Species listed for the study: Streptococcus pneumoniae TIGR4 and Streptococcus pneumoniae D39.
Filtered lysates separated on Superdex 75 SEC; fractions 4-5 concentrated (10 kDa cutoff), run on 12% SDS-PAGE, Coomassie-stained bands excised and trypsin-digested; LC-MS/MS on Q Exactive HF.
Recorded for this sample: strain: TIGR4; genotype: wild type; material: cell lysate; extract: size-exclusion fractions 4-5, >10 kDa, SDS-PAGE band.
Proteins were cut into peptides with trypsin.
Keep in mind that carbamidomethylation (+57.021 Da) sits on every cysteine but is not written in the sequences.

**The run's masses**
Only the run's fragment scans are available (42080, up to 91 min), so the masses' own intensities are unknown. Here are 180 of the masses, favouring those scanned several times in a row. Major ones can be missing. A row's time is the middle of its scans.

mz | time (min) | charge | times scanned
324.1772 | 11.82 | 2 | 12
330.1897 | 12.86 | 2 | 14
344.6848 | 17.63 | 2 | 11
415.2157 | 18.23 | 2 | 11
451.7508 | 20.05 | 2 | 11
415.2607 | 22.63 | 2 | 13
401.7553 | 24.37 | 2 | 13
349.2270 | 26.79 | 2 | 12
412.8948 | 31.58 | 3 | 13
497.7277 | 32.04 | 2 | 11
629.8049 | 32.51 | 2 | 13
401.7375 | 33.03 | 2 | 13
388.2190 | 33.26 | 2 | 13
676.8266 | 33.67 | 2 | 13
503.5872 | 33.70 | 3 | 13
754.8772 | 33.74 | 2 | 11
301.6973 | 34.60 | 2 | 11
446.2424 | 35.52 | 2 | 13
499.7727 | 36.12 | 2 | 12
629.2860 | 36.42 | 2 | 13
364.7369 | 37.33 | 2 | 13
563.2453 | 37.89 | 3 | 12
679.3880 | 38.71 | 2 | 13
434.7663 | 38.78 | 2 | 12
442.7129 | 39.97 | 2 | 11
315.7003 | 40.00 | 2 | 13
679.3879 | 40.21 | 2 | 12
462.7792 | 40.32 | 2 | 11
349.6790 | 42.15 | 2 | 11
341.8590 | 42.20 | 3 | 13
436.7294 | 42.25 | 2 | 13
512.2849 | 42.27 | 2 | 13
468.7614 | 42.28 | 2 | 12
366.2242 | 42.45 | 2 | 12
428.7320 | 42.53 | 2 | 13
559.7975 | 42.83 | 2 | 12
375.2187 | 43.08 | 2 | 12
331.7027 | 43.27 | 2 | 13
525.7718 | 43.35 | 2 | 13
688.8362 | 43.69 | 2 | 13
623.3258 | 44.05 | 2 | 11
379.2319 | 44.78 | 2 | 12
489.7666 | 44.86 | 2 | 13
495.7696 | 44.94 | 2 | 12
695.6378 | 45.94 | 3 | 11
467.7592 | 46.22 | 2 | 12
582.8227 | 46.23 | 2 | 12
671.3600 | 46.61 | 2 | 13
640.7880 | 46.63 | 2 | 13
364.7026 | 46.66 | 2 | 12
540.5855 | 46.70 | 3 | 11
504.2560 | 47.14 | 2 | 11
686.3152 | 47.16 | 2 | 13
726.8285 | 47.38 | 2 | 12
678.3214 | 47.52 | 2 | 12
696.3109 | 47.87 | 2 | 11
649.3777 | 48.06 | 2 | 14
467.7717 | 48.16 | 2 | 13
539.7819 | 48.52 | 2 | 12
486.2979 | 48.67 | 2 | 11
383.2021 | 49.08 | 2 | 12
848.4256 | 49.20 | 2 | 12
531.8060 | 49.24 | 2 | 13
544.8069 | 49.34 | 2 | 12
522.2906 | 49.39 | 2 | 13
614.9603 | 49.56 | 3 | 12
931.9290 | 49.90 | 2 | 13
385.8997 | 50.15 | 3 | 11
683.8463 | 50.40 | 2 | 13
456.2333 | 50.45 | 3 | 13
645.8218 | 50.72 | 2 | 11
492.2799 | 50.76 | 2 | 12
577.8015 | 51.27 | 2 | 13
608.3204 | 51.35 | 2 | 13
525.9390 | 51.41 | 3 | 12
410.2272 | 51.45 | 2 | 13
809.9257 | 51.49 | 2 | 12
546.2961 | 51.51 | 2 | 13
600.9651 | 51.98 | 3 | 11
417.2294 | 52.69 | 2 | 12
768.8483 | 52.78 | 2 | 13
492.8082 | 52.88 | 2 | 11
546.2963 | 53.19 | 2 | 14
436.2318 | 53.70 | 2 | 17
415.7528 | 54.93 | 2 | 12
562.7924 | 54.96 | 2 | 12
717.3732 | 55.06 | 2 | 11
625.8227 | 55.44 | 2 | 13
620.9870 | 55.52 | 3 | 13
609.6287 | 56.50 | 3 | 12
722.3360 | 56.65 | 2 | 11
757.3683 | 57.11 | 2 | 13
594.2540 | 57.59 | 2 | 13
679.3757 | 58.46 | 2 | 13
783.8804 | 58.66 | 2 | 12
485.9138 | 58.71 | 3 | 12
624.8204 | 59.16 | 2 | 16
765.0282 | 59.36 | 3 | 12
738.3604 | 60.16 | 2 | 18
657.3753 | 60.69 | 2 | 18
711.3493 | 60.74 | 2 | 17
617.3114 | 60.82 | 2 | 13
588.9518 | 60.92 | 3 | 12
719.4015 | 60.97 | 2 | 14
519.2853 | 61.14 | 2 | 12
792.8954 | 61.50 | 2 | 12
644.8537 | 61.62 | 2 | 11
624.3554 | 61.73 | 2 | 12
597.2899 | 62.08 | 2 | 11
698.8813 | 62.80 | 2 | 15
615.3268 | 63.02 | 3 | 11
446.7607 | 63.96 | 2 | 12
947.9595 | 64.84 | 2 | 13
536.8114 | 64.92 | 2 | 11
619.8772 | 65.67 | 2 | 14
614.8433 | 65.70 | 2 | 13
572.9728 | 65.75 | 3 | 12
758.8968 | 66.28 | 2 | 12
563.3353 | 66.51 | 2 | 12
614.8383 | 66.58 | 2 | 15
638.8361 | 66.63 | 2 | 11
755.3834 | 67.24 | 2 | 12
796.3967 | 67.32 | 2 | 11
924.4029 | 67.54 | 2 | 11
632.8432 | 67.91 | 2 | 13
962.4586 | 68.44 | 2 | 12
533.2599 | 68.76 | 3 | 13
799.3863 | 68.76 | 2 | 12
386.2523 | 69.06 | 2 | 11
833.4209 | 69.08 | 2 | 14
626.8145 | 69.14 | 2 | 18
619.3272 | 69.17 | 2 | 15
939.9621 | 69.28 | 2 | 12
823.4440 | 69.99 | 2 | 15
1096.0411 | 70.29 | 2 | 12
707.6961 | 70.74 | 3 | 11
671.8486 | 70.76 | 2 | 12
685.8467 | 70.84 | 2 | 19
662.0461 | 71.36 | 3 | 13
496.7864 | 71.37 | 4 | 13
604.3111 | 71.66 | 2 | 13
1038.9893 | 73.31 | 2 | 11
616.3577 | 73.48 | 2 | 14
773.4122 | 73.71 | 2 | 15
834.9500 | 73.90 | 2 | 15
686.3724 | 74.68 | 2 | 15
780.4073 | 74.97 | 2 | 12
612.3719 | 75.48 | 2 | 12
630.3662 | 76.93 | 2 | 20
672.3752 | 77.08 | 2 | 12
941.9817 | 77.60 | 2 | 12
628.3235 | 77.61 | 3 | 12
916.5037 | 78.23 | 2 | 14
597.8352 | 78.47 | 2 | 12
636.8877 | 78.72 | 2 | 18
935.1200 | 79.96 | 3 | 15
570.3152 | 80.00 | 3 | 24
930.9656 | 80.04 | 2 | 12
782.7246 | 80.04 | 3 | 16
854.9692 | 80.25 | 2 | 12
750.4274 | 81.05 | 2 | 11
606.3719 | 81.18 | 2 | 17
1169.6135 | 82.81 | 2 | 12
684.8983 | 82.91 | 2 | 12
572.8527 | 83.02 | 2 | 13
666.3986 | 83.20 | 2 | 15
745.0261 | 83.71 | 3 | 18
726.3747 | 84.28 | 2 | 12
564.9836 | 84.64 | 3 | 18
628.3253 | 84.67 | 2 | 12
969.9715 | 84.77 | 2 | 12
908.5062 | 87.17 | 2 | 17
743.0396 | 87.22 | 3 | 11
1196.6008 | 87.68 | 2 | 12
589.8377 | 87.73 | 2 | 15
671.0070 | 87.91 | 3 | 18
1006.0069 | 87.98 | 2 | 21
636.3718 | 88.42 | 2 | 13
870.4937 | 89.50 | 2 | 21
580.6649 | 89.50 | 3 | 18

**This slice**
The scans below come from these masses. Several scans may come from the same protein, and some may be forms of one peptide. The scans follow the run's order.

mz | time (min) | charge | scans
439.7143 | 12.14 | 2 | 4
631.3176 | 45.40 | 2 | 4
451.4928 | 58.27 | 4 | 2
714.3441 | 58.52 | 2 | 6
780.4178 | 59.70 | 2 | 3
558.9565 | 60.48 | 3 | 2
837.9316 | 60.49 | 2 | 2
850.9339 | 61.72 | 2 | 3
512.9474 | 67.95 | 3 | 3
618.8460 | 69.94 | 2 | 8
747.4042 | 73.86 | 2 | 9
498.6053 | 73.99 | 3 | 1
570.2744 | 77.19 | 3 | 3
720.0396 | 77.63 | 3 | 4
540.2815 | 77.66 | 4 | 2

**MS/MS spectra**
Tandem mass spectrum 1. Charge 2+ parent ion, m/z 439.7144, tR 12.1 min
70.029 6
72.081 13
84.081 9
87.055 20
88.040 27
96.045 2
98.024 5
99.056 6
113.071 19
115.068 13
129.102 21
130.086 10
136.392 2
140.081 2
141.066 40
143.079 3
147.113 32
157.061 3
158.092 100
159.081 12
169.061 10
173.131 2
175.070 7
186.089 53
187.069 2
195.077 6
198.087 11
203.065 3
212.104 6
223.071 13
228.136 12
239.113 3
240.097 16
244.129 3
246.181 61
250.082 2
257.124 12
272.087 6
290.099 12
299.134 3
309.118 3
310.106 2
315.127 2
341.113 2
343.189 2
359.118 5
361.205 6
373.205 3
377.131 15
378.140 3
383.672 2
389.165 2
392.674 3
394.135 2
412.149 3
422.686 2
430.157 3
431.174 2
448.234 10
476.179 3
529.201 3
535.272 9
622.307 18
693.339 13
Assigned peaks: 147.113 y1+; 246.181 y2+; 361.205 y3+; 448.234 y4+; 535.272 y5+; 622.307 y6+; 693.339 y7+; 186.089 b2+; 257.124 b3+; 129.102 y1-H2O+; 130.086 y1-NH3+; 169.061 b2-NH3+; 239.113 b3-H2O+; 240.097 b3-NH3+; 87.055 a1+; 158.092 a2+; 157.061 internal SS-H2O; 175.070 internal SS; 203.065 internal SD; 272.087 internal SSD-H2O; 290.099 internal SSD; 377.131 internal SSSD; 389.165 internal SSDV; 72.081 immonium V; 84.081 immonium K-NH3; 88.040 immonium D
Best candidate: NAASSSDVK
How sure: firm

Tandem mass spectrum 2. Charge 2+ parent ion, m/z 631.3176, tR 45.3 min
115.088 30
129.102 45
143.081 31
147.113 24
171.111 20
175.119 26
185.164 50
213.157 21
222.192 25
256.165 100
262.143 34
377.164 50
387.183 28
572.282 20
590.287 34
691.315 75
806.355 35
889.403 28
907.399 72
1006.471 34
Assigned peaks: 147.113 y1+; 262.143 y2+; 377.164 y3+; 590.287 y6+; 691.315 y7+; 806.355 y8+; 907.399 y9+; 1006.471 y10+; 143.081 b2+; 256.165 b3+; 129.102 y1-H2O+; 889.403 y9-H2O+; 115.088 a2+
Best candidate: AAIVTDTGGVDDK
How sure: firm

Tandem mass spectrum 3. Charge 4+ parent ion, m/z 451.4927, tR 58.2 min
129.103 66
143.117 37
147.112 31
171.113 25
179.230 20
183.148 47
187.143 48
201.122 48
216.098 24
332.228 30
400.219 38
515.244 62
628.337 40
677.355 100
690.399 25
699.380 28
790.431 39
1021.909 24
Assigned peaks: 147.112 y1+; 332.228 y3+; 677.355 y6+; 790.431 y7+; 400.219 b4+; 515.244 b5+; 628.337 b6+; 699.380 b7+; 129.103 y1-H2O+; 143.117 internal AV-CO; 171.113 internal AV; 201.122 internal VT; 216.098 internal TN
Best candidate: DKGVDLAVTNLSEEGKK
How sure: firm

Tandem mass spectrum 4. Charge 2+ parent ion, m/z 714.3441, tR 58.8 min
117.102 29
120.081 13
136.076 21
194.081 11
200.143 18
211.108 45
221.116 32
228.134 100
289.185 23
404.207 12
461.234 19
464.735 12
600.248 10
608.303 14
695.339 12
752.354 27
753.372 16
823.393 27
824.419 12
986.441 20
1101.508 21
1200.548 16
Assigned peaks: 289.185 y3+; 404.207 y4+; 461.234 y5+; 608.303 y6+; 695.339 y7+; 752.354 y8+; 823.393 y9+; 986.441 y10+; 1200.548 y12+; 228.134 b2+; 211.108 b2-NH3+; 120.081 immonium F; 136.076 immonium Y
Best candidate: VQVDYAGSFGDAAK
How sure: firm

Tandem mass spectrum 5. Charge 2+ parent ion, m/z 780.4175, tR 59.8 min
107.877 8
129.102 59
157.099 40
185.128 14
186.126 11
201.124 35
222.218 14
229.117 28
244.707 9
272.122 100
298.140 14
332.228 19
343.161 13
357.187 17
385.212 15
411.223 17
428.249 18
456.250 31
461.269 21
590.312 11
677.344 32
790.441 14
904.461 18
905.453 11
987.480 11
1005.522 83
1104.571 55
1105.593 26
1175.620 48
Compared with scan 3, the neutral mass is about 243.12 Da lighter. Recurring here: scan 3's y3+, y6+ and y7+. Moved by the same mass: scan 3's b4+ to 157.099 (b2+ here), b5+ to 272.122 (b3+ here), b6+ to 385.212 (b4+ here), b7+ to 456.250 (b5+ here).
Assigned peaks: 332.228 y3+; 461.269 y4+; 590.312 y5+; 677.344 y6+; 790.441 y7+; 904.461 y8+; 1005.522 y9+; 1104.571 y10+; 1175.620 y11+; 157.099 b2+; 272.122 b3+; 385.212 b4+; 456.250 b5+; 129.102 a2+; 428.249 a5+; 185.128 internal LA; 201.124 internal VT; 229.117 internal DL
Best candidate: GVDLAVTNLSEEGKK
How sure: firm

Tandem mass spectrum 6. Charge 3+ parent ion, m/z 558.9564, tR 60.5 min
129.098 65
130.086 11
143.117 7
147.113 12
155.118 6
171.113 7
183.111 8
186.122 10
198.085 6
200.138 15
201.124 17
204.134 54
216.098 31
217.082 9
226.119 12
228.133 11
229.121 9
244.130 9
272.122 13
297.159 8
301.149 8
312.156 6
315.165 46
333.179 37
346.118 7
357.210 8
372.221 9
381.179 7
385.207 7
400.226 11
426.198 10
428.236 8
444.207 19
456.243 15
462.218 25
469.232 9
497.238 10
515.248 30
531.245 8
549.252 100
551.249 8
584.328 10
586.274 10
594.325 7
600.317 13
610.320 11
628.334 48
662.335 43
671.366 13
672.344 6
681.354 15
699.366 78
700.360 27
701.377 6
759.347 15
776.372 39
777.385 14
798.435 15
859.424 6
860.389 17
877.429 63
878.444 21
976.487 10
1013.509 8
Relative to scan 3, this peptide measures about 128.09 Da lighter. Shared peaks include scan 3's b4+, b5+, b6+, b7+ and y1+. Shifted by that mass: that scan's y3+ to 204.134 (y2+ here), y6+ to 549.252 (y5+ here), y7+ to 662.335 (y6+ here).
Assigned peaks: 147.113 y1+; 204.134 y2+; 333.179 y3+; 462.218 y4+; 549.252 y5+; 662.335 y6+; 776.372 y7+; 877.429 y8+; 976.487 y9+; 244.130 b2+; 301.149 b3+; 400.226 b4+; 515.248 b5+; 628.334 b6+; 699.366 b7+; 798.435 b8+; 1013.509 b10+; 130.086 y1-NH3+; 186.122 y2-H2O+; 315.165 y3-H2O+; 444.207 y4-H2O+; 531.245 y5-H2O+; 759.347 y7-NH3+; 859.424 y8-H2O+; 860.389 y8-NH3+; 226.119 b2-H2O+; 497.238 b5-H2O+; 610.320 b6-H2O+; 681.354 b7-H2O+; 372.221 a4+; 143.117 internal AV-CO; 171.113 internal AV; 183.111 internal VT-H2O; 198.085 internal TN-H2O; 200.138 internal NL-CO; 201.124 internal VT; 216.098 internal TN; 217.082 internal SE; 228.133 internal NL; 272.122 internal GVD; 385.207 internal GVDL
Best candidate: DKGVDLAVTNLSEEGK
How sure: firm

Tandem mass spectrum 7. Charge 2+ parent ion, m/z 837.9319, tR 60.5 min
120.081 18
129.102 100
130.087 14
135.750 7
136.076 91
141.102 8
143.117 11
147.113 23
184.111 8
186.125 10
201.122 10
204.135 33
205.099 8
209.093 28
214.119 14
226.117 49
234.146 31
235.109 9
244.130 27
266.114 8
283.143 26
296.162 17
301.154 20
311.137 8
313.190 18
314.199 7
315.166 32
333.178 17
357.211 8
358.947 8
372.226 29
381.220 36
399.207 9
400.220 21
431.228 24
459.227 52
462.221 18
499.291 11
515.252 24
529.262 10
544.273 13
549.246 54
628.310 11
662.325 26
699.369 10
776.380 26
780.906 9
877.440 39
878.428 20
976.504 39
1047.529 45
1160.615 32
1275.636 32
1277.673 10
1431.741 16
The same neutral mass as scan 6, in a different charge state and at about the same time. Recurring here: scan 6's y2+, y3+, y4+, y5+, y6+, y7+, y8+ and y9+.
Assigned peaks: 147.113 y1+; 204.135 y2+; 333.178 y3+; 462.221 y4+; 549.246 y5+; 662.325 y6+; 776.380 y7+; 877.440 y8+; 976.504 y9+; 1047.529 y10+; 1160.615 y11+; 1275.636 y12+; 1431.741 y14+; 244.130 b2+; 301.154 b3+; 400.220 b4+; 515.252 b5+; 699.369 b7+; 129.102 y1-H2O+; 130.087 y1-NH3+; 186.125 y2-H2O+; 315.166 y3-H2O+; 226.117 b2-H2O+; 283.143 b3-H2O+; 372.226 a4+; 201.122 internal VT
Best candidate: DKGVDLAVTNLSEEGK
How sure: firm

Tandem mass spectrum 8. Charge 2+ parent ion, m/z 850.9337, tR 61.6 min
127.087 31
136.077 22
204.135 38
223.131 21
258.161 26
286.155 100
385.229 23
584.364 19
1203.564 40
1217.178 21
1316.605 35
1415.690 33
Assigned peaks: 204.135 y2+; 1203.564 y11+; 1415.690 y13+; 286.155 b2+; 385.229 b3+; 258.161 a2+
Best candidate: VWVIGVDRDQEAEGK
How sure: good

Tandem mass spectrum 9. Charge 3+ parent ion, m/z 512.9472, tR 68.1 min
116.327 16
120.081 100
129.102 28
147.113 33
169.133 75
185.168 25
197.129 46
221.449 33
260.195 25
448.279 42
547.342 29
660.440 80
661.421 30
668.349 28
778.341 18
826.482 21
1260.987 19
Assigned peaks: 147.113 y1+; 260.195 y2+; 448.279 y4+; 547.342 y5+; 660.440 y6+; 778.341 b7+; 129.102 y1-H2O+; 120.081 immonium F
Best candidate: DGKESNFVLVSTLK
How sure: good

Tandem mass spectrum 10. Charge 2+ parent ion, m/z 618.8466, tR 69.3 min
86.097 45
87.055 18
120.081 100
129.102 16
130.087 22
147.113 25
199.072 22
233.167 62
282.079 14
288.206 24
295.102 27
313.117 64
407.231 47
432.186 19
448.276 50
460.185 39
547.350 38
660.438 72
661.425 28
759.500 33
Against scan 9, this peptide measures about 300.14 Da lighter. Shared peaks include scan 9's y1+, y4+, y5+ and y6+.
Assigned peaks: 147.113 y1+; 448.276 y4+; 547.350 y5+; 660.438 y6+; 759.500 y7+; 129.102 y1-H2O+; 130.087 y1-NH3+; 199.072 b2-H2O+; 313.117 b3-H2O+; 460.185 b4-H2O+; 86.097 immonium L/I; 87.055 immonium N; 120.081 immonium F
Best candidate: ESNFVLVSTLK
How sure: firm

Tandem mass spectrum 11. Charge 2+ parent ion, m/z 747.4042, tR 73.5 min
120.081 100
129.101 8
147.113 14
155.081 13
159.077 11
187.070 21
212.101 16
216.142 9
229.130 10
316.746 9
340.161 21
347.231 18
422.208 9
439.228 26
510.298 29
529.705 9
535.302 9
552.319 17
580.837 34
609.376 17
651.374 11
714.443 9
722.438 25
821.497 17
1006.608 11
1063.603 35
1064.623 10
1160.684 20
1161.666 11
Assigned peaks: 147.113 y1+; 347.231 y3+; 510.298 y4+; 722.438 y6+; 821.497 y7+; 1006.608 y9+; 1063.603 y10+; 1160.684 y11+; 580.837 y11++; 187.070 b2+; 129.101 y1-H2O+; 159.077 a2+; 155.081 internal PG; 212.101 internal PGG; 340.161 internal PGGQ; 439.228 internal PGGQV; 120.081 immonium F
Best candidate: GEFPGGQVIVYSLK
How sure: firm

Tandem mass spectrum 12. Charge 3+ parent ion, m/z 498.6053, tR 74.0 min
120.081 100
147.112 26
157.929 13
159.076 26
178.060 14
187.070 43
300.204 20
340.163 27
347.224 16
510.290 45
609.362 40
Same neutral mass as scan 11, at another charge. The peaks in common include that scan's b2+, y1+, y3+ and y4+.
Assigned peaks: 147.112 y1+; 347.224 y3+; 510.290 y4+; 609.362 y5+; 187.070 b2+; 159.076 a2+; 120.081 immonium F
Best candidate: GEFPGGQVIVYSLK
How sure: good

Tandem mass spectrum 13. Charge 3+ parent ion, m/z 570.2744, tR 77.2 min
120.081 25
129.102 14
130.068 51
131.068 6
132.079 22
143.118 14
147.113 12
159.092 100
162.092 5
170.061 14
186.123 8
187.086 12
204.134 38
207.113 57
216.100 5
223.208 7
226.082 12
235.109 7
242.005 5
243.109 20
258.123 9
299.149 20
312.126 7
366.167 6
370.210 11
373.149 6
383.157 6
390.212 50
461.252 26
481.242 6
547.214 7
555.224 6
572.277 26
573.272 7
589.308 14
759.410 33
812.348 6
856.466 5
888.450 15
Assigned peaks: 147.113 y1+; 204.134 y2+; 390.212 y3+; 461.252 y4+; 589.308 y5+; 759.410 y7+; 888.450 y8+; 235.109 b2+; 129.102 y1-H2O+; 186.123 y2-H2O+; 572.277 y5-NH3+; 547.214 b5-NH3+; 207.113 a2+; 243.109 internal NQ; 258.123 internal AW; 370.210 internal GLQA; 373.149 internal WEG; 120.081 immonium F; 159.092 immonium W
Best candidate: SFNQSAWEGLQAWGK
How sure: firm

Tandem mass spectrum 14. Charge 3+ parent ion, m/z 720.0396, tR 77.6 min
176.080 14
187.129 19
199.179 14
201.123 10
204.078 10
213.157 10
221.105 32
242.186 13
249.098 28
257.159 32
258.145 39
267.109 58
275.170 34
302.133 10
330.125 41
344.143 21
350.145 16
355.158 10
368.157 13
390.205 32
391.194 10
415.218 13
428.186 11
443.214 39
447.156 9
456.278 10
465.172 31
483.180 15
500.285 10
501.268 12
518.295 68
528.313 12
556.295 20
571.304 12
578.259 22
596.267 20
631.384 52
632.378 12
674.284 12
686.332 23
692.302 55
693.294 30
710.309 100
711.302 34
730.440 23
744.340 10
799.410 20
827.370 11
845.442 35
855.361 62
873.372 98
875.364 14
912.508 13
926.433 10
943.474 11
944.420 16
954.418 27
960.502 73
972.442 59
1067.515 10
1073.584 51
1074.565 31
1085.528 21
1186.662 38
Assigned peaks: 275.170 y2+; 390.205 y3+; 518.295 y4+; 631.384 y5+; 730.440 y6+; 960.502 y8+; 1073.584 y9+; 1186.662 y10+; 267.109 b2+; 368.157 b3+; 483.180 b4+; 596.267 b5+; 710.309 b6+; 873.372 b7+; 972.442 b8+; 1085.528 b9+; 257.159 y2-H2O+; 258.145 y2-NH3+; 500.285 y4-H2O+; 501.268 y4-NH3+; 943.474 y8-NH3+; 249.098 b2-H2O+; 350.145 b3-H2O+; 465.172 b4-H2O+; 578.259 b5-H2O+; 692.302 b6-H2O+; 693.294 b6-NH3+; 855.361 b7-H2O+; 428.186 b7-H2O++; 954.418 b8-H2O+; 1067.515 b9-H2O+; 242.186 internal IK; 344.143 internal IDD; 391.194 internal LNY; 443.214 internal IDDV
Best candidate: EHTDLNYVLIDDVIKDQK
How sure: firm

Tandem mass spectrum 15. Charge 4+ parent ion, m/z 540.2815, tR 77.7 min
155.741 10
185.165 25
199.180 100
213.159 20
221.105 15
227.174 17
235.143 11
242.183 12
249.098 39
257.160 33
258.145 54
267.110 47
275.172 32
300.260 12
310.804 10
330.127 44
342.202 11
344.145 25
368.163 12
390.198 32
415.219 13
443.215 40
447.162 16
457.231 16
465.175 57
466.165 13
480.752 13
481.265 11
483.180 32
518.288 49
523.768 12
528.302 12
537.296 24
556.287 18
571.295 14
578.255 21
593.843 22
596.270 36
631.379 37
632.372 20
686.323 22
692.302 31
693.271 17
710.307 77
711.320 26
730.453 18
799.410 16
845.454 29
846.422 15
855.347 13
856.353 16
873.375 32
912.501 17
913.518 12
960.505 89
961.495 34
Same neutral mass as scan 14, in a different charge state and at about the same time. Shared peaks include that scan's b6+, b7+, y2+, y3+, y4+, y5+, y6+ and y8+.
Assigned peaks: 275.172 y2+; 390.198 y3+; 518.288 y4+; 631.379 y5+; 730.453 y6+; 960.505 y8+; 480.752 y8++; 537.296 y9++; 593.843 y10++; 267.110 b2+; 368.163 b3+; 483.180 b4+; 596.270 b5+; 710.307 b6+; 873.375 b7+; 257.160 y2-H2O+; 258.145 y2-NH3+; 249.098 b2-H2O+; 465.175 b4-H2O+; 578.255 b5-H2O+; 692.302 b6-H2O+; 693.271 b6-NH3+; 855.347 b7-H2O+; 856.353 b7-NH3+; 185.165 internal VL-CO; 199.180 internal LI-CO; 213.159 internal VL; 227.174 internal LI; 342.202 internal LID; 344.145 internal IDD; 443.215 internal IDDV; 457.231 internal LIDD
Best candidate: EHTDLNYVLIDDVIKDQK
How sure: firm

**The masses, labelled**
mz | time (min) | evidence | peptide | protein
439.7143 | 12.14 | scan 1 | NAASSSDVK | Membrane lipoprotein TmpC (A0A0H2ZR79)
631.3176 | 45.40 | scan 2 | AAIVTDTGGVDDK | Membrane lipoprotein TmpC (A0A0H2ZR79)
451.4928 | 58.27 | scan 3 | DKGVDLAVTNLSEEGKK | Membrane lipoprotein TmpC (A0A0H2ZR79)
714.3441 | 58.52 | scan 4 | VQVDYAGSFGDAAK | Membrane lipoprotein TmpC (A0A0H2ZR79)
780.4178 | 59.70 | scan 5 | GVDLAVTNLSEEGKK | Membrane lipoprotein TmpC (A0A0H2ZR79)
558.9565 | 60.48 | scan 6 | DKGVDLAVTNLSEEGK | Membrane lipoprotein TmpC (A0A0H2ZR79)
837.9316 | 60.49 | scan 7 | DKGVDLAVTNLSEEGK | Membrane lipoprotein TmpC (A0A0H2ZR79)
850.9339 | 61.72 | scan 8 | VWVIGVDRDQEAEGK | Membrane lipoprotein TmpC (A0A0H2ZR79)
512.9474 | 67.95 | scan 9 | DGKESNFVLVSTLK | Membrane lipoprotein TmpC (A0A0H2ZR79)
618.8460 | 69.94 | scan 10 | ESNFVLVSTLK | Membrane lipoprotein TmpC (A0A0H2ZR79)
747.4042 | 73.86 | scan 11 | GEFPGGQVIVYSLK | Membrane lipoprotein TmpC (A0A0H2ZR79)
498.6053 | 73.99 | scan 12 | GEFPGGQVIVYSLK | Membrane lipoprotein TmpC (A0A0H2ZR79)
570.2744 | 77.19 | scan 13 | SFNQSAWEGLQAWGK | a variant or close relative of Membrane lipoprotein TmpC (A0A0H2ZR79)
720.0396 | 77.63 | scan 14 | EHTDLNYVLIDDVIKDQK | Membrane lipoprotein TmpC (A0A0H2ZR79)
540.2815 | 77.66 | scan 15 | EHTDLNYVLIDDVIKDQK | Membrane lipoprotein TmpC (A0A0H2ZR79)

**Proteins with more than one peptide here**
- Scans 1, 2, 3, 4, 5, 6, 7, 8, 9, 10, 11, 12, 13, 14 and 15: 12 peptides of Membrane lipoprotein TmpC (SPD_0739, A0A0H2ZR79) or of its close relatives.